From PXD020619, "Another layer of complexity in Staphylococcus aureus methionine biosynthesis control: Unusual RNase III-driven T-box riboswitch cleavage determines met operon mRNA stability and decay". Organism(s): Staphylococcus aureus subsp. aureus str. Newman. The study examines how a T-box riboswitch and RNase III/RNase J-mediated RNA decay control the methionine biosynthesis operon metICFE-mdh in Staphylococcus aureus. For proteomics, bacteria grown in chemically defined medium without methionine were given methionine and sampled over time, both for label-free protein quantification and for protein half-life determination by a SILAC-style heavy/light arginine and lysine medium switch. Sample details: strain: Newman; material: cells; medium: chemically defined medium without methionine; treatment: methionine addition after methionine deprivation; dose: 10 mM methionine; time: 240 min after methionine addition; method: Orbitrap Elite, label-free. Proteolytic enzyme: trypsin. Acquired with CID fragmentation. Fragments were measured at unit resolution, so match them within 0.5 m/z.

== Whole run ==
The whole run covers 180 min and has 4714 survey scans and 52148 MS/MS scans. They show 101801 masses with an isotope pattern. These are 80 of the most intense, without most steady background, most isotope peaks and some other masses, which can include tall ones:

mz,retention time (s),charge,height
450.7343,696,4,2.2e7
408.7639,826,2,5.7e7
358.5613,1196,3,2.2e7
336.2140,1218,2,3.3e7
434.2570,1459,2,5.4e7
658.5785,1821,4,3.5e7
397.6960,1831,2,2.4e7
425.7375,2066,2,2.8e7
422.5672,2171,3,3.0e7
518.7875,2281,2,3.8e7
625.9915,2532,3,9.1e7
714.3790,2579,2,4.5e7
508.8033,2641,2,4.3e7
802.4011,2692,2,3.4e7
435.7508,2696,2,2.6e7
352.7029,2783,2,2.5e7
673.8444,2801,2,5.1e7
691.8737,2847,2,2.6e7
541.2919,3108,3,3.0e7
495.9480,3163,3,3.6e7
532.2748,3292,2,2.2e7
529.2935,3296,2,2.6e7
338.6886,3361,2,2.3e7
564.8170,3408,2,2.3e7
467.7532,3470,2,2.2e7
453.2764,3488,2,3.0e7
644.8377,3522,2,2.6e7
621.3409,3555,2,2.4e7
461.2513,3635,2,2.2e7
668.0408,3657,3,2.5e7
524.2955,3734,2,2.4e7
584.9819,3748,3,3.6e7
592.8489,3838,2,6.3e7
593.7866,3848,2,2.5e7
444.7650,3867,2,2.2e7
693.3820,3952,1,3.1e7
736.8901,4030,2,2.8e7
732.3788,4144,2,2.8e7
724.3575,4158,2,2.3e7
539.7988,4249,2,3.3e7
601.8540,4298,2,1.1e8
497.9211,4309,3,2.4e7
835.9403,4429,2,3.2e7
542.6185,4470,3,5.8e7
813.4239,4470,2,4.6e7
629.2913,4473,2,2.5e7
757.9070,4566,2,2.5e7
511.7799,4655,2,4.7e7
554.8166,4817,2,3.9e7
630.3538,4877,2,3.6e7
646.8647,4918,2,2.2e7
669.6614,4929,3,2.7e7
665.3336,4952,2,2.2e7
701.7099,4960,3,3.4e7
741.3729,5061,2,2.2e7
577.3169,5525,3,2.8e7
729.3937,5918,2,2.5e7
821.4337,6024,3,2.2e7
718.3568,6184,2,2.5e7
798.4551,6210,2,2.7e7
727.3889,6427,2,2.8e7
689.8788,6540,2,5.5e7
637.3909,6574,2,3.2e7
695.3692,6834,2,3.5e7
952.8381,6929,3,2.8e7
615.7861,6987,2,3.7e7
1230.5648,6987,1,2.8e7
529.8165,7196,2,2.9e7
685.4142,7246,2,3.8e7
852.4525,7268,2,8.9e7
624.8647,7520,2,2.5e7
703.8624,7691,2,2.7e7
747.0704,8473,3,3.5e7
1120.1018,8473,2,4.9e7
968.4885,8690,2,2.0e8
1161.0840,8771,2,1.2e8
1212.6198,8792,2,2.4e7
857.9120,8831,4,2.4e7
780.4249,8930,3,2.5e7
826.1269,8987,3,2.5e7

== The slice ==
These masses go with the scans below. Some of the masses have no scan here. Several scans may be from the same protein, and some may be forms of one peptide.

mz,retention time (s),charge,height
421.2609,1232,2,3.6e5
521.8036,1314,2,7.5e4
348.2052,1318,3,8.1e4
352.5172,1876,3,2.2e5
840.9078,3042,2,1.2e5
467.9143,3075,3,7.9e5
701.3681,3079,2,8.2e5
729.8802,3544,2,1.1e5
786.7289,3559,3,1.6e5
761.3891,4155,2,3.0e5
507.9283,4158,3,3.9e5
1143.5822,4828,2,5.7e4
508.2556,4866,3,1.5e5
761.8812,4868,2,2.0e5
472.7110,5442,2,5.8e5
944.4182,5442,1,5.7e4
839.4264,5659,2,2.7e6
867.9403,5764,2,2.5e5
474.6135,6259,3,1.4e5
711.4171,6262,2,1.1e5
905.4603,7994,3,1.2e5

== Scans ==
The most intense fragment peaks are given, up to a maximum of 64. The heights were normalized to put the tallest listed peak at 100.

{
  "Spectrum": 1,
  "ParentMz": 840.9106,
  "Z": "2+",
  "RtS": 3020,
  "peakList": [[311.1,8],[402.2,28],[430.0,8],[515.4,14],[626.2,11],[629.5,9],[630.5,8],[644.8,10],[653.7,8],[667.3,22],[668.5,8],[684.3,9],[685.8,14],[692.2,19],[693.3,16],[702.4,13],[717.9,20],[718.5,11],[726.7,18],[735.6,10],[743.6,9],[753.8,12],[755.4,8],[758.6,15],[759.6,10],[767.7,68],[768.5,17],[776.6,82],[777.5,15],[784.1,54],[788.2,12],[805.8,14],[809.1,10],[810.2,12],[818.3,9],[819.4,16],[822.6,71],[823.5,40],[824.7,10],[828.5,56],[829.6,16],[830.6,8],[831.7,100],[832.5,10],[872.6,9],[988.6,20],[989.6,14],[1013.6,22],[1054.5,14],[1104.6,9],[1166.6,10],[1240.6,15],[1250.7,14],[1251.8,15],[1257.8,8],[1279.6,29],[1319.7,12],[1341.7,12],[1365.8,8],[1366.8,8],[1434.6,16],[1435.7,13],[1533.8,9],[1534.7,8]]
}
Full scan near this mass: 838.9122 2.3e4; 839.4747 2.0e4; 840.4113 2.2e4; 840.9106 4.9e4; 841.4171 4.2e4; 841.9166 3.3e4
Candidate peptides:
- KWDFDSFKQ[+0.9840]HDVK, weak, 45%
- KWDFDSFKQHDVK selected as M+1, weak, 40%
Deamidation and a 13C precursor both add about 1 Da.
Protein: FeS assembly protein SufD (sufD, A0A0H3KFA1)
Ion assignments, taking the likeliest candidate:
402.2  a3
430.0  b3
626.2  y10++
692.2  b5
718.5  b11++
755.4  y6
767.7  b12++ or y12-H2O++
776.6  y12++
831.7  parent-H2O++
1054.5  b8
1104.6  y9
1166.6  b9-NH3
1251.8  y10

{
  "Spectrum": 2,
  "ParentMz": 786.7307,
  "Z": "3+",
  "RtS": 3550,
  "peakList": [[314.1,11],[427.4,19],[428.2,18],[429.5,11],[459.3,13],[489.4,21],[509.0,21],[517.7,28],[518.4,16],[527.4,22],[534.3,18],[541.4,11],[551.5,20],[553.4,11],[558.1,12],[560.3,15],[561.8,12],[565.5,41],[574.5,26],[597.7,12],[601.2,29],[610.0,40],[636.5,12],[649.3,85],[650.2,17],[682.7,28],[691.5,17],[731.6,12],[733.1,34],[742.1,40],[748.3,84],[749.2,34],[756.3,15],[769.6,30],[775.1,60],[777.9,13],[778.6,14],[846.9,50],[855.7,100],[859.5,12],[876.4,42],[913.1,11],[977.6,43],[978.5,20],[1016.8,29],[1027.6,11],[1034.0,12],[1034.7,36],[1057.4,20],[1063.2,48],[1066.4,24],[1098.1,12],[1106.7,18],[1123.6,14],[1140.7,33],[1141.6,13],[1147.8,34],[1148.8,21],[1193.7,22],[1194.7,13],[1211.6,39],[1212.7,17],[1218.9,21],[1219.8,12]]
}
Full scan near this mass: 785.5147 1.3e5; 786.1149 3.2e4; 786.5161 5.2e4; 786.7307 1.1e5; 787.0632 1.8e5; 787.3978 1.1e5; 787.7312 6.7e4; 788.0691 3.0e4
Candidate peptides:
- NLVIQHNNTIAYTQVDDNASK, very strong, 99%
Protein: FeS assembly protein SufD (sufD, A0A0H3KFA1)
Ion assignments:
489.4  y9++
534.3  y5
565.5  b10-H2O++
574.5  b10++
610.0  b11++
649.3  y6
650.2  y6 isotope
682.7  b12-H2O++
691.5  b12++
733.1  b13-H2O++
742.1  b13++
748.3  y7
749.2  y7 isotope
855.7  b15++
859.5  y8-NH3
876.4  y8
913.1  b16++
977.6  y9
978.5  y9 isotope
1016.8  y18++
1027.6  b18++
1034.7  b9
1063.2  b19++
1066.4  y19++
1106.7  b20++
1140.7  y10
1141.6  y10 isotope
1147.8  b10
1148.8  b10 isotope
1211.6  y11
1212.7  y11 isotope
1218.9  b11
1219.8  b11 isotope

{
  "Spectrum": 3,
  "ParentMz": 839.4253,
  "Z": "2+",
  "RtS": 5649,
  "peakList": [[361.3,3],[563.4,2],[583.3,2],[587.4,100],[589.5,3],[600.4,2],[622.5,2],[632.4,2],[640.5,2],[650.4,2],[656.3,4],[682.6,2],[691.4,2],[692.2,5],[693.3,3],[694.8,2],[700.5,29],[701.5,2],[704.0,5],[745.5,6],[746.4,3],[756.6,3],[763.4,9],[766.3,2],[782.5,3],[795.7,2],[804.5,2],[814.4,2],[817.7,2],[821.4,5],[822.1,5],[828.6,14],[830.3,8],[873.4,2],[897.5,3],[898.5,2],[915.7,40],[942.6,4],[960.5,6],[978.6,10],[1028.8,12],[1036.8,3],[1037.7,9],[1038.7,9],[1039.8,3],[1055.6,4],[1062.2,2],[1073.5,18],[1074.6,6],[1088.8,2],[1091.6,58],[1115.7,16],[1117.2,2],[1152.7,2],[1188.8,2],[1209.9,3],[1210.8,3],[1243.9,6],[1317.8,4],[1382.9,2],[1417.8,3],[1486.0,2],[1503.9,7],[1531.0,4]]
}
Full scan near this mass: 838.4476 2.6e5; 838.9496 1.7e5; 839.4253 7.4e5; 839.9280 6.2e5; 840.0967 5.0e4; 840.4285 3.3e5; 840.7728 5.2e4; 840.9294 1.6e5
Candidate peptides:
- GDVYQSLSQLPESVR, very strong, 99%
Protein: FeS assembly protein SufD (sufD, A0A0H3KFA1)
Ion assignments:
361.3  y3
563.4  b5
587.4  y5
632.4  b6-H2O
650.4  b6
700.5  y6
701.5  y6 isotope
704.0  y12++
745.5  b7-H2O
763.4  b7
828.6  y7
897.5  y8-H2O
898.5  y8-H2O isotope
915.7  y8
960.5  b9-H2O
978.6  b9
1028.8  y9
1073.5  b10-H2O
1091.6  b10
1115.7  y10
1188.8  b11
1243.9  y11
1317.8  b12
1503.9  b14

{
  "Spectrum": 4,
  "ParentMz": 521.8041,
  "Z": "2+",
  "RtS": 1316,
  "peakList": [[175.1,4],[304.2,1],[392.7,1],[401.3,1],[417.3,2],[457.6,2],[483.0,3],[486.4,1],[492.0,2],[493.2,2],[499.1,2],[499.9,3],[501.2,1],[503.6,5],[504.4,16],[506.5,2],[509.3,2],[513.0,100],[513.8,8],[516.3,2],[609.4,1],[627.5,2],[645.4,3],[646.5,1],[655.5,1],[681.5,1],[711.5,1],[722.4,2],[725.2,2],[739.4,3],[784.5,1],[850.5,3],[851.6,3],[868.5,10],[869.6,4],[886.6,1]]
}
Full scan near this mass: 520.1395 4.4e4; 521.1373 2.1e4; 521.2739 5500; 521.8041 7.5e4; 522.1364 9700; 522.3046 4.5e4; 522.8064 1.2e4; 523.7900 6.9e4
Candidate peptides:
- QLREVIER, very strong, 99%
Protein: FeS assembly protein SufD (sufD, A0A0H3KFA1)
Ion assignments:
175.1  y1
304.2  y2
417.3  y3
509.3  b4-H2O
513.0  parent-H2O++
645.4  y5
646.5  y5 isotope
739.4  b6
850.5  b7-H2O
851.6  b7-NH3
868.5  b7
869.6  b7 isotope

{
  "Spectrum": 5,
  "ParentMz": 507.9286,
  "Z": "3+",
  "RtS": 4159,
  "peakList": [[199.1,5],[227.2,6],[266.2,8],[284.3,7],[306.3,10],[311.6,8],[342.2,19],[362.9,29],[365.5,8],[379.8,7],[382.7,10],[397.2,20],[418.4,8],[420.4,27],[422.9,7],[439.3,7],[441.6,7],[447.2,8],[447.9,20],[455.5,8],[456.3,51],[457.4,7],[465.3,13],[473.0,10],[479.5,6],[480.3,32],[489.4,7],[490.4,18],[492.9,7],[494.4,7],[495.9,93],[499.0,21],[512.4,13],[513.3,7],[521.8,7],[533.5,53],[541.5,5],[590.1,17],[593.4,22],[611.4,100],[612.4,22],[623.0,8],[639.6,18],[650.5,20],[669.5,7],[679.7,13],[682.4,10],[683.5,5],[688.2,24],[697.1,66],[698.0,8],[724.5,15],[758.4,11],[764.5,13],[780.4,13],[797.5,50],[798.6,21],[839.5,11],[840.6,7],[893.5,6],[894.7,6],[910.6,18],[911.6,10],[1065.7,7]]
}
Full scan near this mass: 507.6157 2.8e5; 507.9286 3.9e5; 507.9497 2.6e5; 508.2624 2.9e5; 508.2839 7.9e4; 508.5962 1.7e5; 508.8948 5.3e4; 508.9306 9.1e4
Candidate peptides:
- EHASSVFNGIGYIK, very strong, 99%
Protein: FeS assembly protein SufD (sufD, A0A0H3KFA1)
Ion assignments:
306.3  b6++
379.8  b7++
382.7  y7++
397.2  a4
456.3  y8++
465.3  b9++ or y13+++
480.3  y4
512.4  b5
521.8  b10++
611.4  b6
612.4  b6 isotope
623.0  b12-H2O++
650.5  y6
697.1  y13++
758.4  b7
764.5  y7

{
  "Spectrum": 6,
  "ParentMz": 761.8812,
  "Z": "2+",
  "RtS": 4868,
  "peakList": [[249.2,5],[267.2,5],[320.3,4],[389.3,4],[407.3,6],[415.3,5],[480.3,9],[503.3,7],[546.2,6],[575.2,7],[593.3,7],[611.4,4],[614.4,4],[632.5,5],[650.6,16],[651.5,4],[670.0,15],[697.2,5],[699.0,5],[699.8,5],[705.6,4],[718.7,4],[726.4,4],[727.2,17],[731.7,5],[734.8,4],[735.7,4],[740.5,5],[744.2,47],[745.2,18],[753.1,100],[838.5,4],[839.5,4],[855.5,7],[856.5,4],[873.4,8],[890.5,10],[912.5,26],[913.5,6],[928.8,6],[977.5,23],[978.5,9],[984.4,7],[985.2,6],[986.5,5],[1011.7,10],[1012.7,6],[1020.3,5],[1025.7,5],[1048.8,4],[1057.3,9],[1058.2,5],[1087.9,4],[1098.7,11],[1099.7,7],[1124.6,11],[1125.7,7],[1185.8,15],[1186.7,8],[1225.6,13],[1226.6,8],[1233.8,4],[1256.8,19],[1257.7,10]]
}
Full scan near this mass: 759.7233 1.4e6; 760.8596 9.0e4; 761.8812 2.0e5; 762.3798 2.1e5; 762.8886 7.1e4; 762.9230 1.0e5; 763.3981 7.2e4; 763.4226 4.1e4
Relative to scan 5, this peptide measures about 0.98 Da heavier. Shared peaks include scan 5's b6, y4 and y6.
Candidate peptides:
- EHASSVFN[+0.9840]GIGYIK, very strong, 98%
Protein: FeS assembly protein SufD (sufD, A0A0H3KFA1)
Ion assignments:
249.2  b2-H2O
267.2  b2
320.3  b3-H2O
407.3  b4-H2O
480.3  y4
611.4  b6
650.6  y6
651.5  y6 isotope
740.5  b7-H2O
753.1  parent-H2O++
855.5  b8-H2O
873.4  b8
912.5  y8 or b9-H2O
1011.7  y9
1012.7  y9 isotope
1025.7  b10-H2O
1098.7  y10
1099.7  y10 isotope
1185.8  y11
1186.7  y11 isotope
1256.8  y12
1257.7  y12 isotope

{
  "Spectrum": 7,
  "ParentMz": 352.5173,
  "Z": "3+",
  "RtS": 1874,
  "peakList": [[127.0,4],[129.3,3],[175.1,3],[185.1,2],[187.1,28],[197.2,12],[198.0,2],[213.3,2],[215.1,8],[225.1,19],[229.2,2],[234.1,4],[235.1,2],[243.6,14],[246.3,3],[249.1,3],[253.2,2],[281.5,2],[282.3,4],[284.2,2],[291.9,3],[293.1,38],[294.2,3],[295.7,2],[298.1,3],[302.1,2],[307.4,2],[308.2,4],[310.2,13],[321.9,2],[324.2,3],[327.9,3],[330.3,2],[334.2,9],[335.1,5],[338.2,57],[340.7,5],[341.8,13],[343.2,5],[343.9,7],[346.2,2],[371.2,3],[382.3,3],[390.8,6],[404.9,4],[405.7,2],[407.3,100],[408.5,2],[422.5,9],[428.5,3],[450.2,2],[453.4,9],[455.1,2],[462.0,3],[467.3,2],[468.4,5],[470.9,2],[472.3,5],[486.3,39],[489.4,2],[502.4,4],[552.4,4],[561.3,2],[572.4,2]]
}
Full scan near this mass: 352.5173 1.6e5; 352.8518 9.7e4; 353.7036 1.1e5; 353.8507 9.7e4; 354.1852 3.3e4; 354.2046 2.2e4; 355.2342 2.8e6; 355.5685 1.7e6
Candidate peptides:
- EIIDVDHSK, very strong, 98%
Protein: FeS assembly protein SufD (sufD, A0A0H3KFA1)
Ion assignments:
215.1  a2
225.1  b2-H2O
243.6  y4++
293.1  y5++
334.2  b6-H2O++
338.2  b3-H2O
341.8  y6-H2O++
371.2  y3
407.3  y7++
453.4  b4-H2O
486.3  y4

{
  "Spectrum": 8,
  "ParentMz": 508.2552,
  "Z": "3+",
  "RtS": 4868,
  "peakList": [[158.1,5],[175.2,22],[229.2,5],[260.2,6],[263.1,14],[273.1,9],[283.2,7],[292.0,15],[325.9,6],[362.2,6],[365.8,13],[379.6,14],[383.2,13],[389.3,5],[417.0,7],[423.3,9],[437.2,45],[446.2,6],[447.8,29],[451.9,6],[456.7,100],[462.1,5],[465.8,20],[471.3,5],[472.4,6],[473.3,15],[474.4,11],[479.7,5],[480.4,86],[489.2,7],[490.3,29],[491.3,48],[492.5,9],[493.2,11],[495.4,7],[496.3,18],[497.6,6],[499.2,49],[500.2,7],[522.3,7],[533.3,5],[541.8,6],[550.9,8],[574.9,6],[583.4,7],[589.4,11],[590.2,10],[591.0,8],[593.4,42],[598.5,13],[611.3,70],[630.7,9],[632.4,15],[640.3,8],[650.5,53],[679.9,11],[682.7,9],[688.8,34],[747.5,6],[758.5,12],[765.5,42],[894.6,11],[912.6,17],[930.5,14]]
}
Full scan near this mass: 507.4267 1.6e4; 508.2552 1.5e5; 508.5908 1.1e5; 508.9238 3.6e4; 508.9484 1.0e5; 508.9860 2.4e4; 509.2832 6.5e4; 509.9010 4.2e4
Same neutral mass as scan 6, at another charge and at about the same time. Shared peaks include that scan's b6, y4 and y6.
Candidate peptides:
- EHASSVFN[+0.9840]GIGYIK, very strong, 99%
Protein: FeS assembly protein SufD (sufD, A0A0H3KFA1)
Ion assignments:
260.2  y2
325.9  y6++
379.6  b7++
383.2  y7++
423.3  y3
437.2  b8++
456.7  y8++ or b9-H2O++
465.8  b9++
480.4  y4
522.3  b10++
550.9  b11++
583.4  a6
593.4  y5
611.3  b6
632.4  b12++ or y6-H2O
650.5  y6
679.9  b13-H2O++
688.8  b13++
758.5  b7
765.5  y7
912.6  y8
930.5  b9

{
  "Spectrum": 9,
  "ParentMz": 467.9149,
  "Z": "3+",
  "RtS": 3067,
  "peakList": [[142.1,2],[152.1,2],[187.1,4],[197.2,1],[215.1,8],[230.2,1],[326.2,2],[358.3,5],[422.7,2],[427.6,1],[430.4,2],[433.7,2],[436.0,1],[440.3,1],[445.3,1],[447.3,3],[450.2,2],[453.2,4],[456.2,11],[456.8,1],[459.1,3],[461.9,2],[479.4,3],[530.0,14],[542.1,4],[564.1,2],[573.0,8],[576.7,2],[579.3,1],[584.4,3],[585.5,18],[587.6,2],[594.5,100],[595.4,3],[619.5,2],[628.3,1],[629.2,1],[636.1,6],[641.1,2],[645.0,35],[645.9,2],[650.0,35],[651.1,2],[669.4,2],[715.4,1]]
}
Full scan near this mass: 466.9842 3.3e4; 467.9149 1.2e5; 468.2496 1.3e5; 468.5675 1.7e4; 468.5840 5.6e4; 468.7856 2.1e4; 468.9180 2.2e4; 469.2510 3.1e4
Candidate peptides:
- LTETLEMPKPDK, very strong, 99%
Protein: FeS assembly protein SufD (sufD, A0A0H3KFA1)
Ion assignments:
187.1  a2
215.1  b2
358.3  y6++
422.7  y7++
479.4  y8++
530.0  y9++
584.4  y5
585.5  y10-H2O++
594.5  y10++
645.0  y11++
669.4  b6-H2O

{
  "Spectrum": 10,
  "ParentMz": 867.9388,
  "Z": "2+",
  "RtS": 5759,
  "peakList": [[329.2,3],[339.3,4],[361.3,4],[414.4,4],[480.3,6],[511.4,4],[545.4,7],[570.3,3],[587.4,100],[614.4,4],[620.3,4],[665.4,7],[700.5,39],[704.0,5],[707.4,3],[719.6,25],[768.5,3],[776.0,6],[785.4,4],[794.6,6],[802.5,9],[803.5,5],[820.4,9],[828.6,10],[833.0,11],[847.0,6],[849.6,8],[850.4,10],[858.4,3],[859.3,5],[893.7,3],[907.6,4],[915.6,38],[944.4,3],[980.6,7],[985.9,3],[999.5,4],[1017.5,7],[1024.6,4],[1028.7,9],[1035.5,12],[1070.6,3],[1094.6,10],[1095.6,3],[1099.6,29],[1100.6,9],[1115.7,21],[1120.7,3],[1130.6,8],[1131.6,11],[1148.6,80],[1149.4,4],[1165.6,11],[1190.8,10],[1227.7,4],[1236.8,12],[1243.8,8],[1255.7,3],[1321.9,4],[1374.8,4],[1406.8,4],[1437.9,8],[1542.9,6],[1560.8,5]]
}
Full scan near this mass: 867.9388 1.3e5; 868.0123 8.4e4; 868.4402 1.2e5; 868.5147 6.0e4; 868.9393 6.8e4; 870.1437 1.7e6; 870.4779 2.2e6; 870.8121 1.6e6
Compared with scan 3, this peptide measures about 57.03 Da heavier. The peaks in common include that scan's y5, y6, y7, y8, y9, y10, y11 and y12++. Moved by the same mass: that scan's b5 to 620.3, b6 to 707.4, b7 to 820.4, b9 to 1035.5, b10 to 1148.6.
Candidate peptides:
- [+57.0215]-GDVYQSLSQLPESVR, moderate, 65%
- GD[+57.0215]VYQSLSQLPESVR, very weak, 5%
The doubt is over which residue is modified.
Protein: FeS assembly protein SufD (sufD, A0A0H3KFA1), if the peptide is right
Ion assignments, taking the likeliest candidate:
329.2  b3
361.3  y3
570.3  y5-NH3
587.4  y5
620.3  b5
700.5  y6
704.0  y12++
707.4  b6
820.4  b7
828.6  y7
907.6  b8
915.6  y8
1017.5  b9-H2O
1028.7  y9
1035.5  b9
1115.7  y10
1120.7  a10
1130.6  b10-H2O
1131.6  b10-NH3
1148.6  b10
1227.7  b11-H2O
1243.8  y11
1374.8  b12
1406.8  y12
1542.9  b14-H2O
1560.8  b14

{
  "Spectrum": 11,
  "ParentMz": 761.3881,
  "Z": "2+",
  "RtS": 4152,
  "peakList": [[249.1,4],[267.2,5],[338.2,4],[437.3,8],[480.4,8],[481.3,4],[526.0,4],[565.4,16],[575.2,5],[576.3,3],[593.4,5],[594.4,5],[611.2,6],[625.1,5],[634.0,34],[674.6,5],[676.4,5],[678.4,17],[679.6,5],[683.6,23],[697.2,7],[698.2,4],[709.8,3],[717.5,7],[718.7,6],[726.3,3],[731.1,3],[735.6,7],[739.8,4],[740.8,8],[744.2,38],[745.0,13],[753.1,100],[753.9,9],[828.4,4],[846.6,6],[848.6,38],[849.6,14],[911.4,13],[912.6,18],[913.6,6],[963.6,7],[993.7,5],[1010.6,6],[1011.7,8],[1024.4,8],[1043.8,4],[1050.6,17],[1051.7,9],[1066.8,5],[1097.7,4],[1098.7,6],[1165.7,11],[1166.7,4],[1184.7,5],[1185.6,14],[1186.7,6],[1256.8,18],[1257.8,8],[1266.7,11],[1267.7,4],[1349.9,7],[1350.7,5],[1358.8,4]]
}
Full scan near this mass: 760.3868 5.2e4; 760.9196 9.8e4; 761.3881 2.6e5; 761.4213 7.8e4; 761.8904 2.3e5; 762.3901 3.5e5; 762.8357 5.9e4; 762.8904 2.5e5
Relative to scan 6, the neutral mass is about 0.99 Da lighter. The peaks in common include scan 6's b2, b6 and y4.
Candidate peptides:
- EHASSVFNGIGYIK, very strong, 99%
Protein: FeS assembly protein SufD (sufD, A0A0H3KFA1)
Ion assignments:
249.1  b2-H2O
267.2  b2
338.2  b3
480.4  y4
611.2  b6
911.4  y8 or b9-H2O
912.6  b9-NH3
913.6  b9-NH3 isotope
993.7  y9-NH3
1010.6  y9
1024.4  b10-H2O
1097.7  y10
1184.7  y11

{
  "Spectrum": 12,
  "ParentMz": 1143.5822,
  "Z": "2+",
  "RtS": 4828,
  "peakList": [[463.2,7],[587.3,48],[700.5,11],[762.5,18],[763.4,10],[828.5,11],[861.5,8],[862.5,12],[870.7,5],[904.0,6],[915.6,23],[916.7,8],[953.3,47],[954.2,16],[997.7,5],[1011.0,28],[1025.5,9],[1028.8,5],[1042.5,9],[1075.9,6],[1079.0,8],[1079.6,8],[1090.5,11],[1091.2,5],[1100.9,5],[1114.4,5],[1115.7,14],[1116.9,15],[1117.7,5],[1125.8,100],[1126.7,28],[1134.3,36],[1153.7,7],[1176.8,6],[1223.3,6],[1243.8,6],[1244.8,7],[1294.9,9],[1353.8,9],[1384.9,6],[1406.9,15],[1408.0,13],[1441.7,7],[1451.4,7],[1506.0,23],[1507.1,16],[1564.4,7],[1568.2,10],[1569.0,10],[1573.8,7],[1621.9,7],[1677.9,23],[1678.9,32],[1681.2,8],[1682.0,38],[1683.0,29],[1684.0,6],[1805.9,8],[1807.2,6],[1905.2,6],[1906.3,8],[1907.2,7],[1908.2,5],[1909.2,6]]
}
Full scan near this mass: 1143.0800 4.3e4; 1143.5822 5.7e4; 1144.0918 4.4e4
Candidate peptides:
- QHDVKGDVYQSLSQLPESVR selected as M+1, strong, 90%
- QHDVKGDVYQ[+0.9840]SLSQLPESVR, very weak, 5%
Deamidation and a 13C precursor both add about 1 Da.
Protein: FeS assembly protein SufD (sufD, A0A0H3KFA1)
Ion assignments, taking the likeliest candidate:
463.2  b4-NH3
587.3  y5
700.5  y6
762.5  b7-H2O
828.5  y7
861.5  b8-H2O
862.5  b8-NH3
915.6  y8
916.7  y8 isotope
953.3  y17++
1011.0  y18++
1025.5  b9-NH3
1028.8  y9
1042.5  b9
1115.7  y10
1134.3  parent-H2O++
1153.7  b10-NH3
1243.8  y11
1353.8  b12-NH3
1406.9  y12
1408.0  y12 isotope
1506.0  y13
1507.1  y13 isotope
1677.9  y15
1682.0  b15-NH3
1683.0  b15-NH3 isotope
1805.9  y16
1905.2  y17

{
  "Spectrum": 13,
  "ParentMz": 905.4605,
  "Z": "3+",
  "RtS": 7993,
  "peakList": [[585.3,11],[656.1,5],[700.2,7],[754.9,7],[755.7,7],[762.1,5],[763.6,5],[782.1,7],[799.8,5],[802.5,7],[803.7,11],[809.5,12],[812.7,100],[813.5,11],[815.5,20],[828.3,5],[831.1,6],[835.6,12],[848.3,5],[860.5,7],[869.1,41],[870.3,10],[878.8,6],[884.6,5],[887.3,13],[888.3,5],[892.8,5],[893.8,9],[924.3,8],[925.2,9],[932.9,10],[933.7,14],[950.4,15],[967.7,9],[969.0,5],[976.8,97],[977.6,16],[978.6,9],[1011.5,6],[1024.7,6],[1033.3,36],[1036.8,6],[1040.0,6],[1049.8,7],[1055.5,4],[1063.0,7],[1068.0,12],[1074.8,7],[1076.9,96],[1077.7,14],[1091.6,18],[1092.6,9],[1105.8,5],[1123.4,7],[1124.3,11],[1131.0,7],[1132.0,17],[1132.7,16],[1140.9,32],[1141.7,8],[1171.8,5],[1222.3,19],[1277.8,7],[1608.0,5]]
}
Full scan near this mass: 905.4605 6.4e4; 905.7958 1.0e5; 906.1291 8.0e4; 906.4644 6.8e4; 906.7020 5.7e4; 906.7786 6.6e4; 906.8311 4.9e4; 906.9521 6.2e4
Relative to scan 3, the neutral mass is about 1036.52 Da heavier. Recurring here: scan 3's b7 and b10. Shifted by that mass, divided by the ion's charge: scan 3's y12++ to 1222.3 (y21++ here).
Candidate peptides:
- GDVYQSLSQLPESVREIIDVDHSK, very strong, 99%
Protein: FeS assembly protein SufD (sufD, A0A0H3KFA1)
Ion assignments:
585.3  y5
656.1  y11++
763.6  b7
803.7  y14-H2O++
812.7  y14++
815.5  y21+++
848.3  y22+++
869.1  y15++
932.9  y16++
967.7  y17-H2O++
976.8  y17++
1033.3  y18++
1055.5  y9
1076.9  y19++
1091.6  b10
1092.6  b10 isotope
1140.9  y20++
1222.3  y21++

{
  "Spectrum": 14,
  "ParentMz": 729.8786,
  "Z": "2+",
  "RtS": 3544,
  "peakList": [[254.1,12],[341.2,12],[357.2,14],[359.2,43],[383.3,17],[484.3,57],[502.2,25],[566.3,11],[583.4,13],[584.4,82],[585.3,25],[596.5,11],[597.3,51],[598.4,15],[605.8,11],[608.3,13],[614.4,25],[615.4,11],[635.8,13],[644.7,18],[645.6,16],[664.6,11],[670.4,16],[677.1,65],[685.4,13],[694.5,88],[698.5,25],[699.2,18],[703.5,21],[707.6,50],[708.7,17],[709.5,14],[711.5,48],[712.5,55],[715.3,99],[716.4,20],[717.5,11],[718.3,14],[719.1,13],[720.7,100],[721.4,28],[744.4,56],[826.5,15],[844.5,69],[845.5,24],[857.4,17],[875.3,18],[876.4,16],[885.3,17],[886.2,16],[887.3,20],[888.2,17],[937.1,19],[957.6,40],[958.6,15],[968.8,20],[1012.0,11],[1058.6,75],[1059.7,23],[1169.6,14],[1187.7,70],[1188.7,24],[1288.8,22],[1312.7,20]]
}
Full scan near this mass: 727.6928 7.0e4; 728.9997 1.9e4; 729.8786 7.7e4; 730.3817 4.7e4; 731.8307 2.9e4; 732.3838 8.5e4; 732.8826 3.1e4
Candidate peptides:
- [+57.0215]-LTETLEMPKPDK, strong, 85%
Protein: FeS assembly protein SufD (sufD, A0A0H3KFA1)
Ion assignments:
254.1  b2-H2O
341.2  y3-H2O
359.2  y3
383.3  b3-H2O
484.3  b4-H2O
502.2  b4
566.3  y5-H2O
584.4  y5
585.3  y5 isotope
597.3  b5-H2O
598.4  b5-H2O isotope
698.5  y6-NH3
715.3  y6
716.4  y6 isotope
720.7  parent-H2O++
744.4  b6
826.5  y7-H2O
844.5  y7
845.5  y7 isotope
857.4  b7-H2O
875.3  b7
957.6  y8
958.6  y8 isotope
1058.6  y9
1059.7  y9 isotope
1169.6  y10-H2O or a10
1187.7  y10
1188.7  y10 isotope
1288.8  y11
1312.7  b11

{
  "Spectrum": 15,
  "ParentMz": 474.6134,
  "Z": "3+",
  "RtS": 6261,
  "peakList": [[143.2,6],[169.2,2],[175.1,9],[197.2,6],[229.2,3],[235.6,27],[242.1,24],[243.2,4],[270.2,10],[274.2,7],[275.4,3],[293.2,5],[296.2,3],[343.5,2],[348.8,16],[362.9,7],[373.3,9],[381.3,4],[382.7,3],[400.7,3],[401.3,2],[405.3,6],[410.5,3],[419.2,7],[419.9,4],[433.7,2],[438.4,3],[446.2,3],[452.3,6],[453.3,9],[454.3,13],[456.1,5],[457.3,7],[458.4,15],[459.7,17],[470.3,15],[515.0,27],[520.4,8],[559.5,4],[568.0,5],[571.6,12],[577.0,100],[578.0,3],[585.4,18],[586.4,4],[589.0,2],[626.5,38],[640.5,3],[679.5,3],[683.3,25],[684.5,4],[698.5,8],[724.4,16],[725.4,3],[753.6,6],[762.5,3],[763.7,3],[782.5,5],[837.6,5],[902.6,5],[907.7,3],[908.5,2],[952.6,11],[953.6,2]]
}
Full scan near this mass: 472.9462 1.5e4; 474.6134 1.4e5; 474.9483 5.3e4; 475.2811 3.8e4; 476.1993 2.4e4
Candidate peptides:
- [+57.0215]-LVIHGFLDPVVR, strong, 90%
Protein: FeS assembly protein SufD (sufD, A0A0H3KFA1)
Ion assignments:
143.2  a1
175.1  y1
235.6  y4++
242.1  a2
270.2  b2
274.2  y2
293.2  y5++
362.9  b6++
373.3  y3
453.3  y4-NH3
470.3  y4
520.4  b4 or y9++
577.0  y10++
585.4  y5
586.4  y5 isotope
626.5  y11++
698.5  y6
724.4  b6
725.4  b6 isotope
837.6  b7
902.6  y8
952.6  b8
953.6  b8 isotope

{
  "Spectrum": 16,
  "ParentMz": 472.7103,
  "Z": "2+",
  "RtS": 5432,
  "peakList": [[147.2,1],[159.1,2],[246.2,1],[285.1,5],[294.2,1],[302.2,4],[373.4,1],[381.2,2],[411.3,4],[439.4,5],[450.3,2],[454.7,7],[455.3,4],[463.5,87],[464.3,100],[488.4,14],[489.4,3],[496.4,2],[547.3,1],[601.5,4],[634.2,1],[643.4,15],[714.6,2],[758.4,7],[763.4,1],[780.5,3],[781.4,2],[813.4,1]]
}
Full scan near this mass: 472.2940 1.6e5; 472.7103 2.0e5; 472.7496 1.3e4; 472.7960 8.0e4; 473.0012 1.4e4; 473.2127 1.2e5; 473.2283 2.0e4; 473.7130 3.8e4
Candidate peptides:
- WDFDSFK, very strong, 99%
Protein: FeS assembly protein SufD (sufD, A0A0H3KFA1)
Ion assignments:
147.2  y1
285.1  b2-NH3
294.2  y2
302.2  b2
381.2  y3
463.5  parent-H2O++
496.4  y4
643.4  y5
758.4  y6
780.5  b6-H2O
781.4  b6-H2O isotope

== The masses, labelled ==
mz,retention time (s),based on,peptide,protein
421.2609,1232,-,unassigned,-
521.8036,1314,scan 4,QLREVIER,sufD
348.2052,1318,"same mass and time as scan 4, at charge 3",QLREVIER,sufD
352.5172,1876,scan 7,EIIDVDHSK,sufD
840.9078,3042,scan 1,KWDFDSFKQ[+0.9840]HDVK (uncertain),sufD
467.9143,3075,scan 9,LTETLEMPKPDK,sufD
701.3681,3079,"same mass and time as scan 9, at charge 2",LTETLEMPKPDK,sufD
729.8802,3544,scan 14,[+57.0215]-LTETLEMPKPDK,sufD
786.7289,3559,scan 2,NLVIQHNNTIAYTQVDDNASK,sufD
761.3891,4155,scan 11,EHASSVFNGIGYIK,sufD
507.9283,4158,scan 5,EHASSVFNGIGYIK,sufD
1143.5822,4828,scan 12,QHDVKGDVYQSLSQLPESVR selected as M+1,sufD
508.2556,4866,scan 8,EHASSVFN[+0.9840]GIGYIK,sufD
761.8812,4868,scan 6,EHASSVFN[+0.9840]GIGYIK,sufD
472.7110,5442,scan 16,WDFDSFK,sufD
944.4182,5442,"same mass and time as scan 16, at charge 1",WDFDSFK,sufD
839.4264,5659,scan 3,GDVYQSLSQLPESVR,sufD
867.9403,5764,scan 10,[+57.0215]-GDVYQSLSQLPESVR (uncertain),"sufD, if the peptide is right"
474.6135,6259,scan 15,[+57.0215]-LVIHGFLDPVVR,sufD
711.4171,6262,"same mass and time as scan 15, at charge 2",[+57.0215]-LVIHGFLDPVVR,sufD
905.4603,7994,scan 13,GDVYQSLSQLPESVREIIDVDHSK,sufD

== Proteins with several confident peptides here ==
- Scans 1, 2, 3, 4, 5, 6, 7, 8, 9, 11, 12, 13, 14, 15 and 16: 11 peptides of FeS assembly protein SufD (sufD, A0A0H3KFA1). These scans cover residues 36-47, 52-109, 322-335, 403-414 and 424-431 of its 435 residues. Scan 10 may belong here too.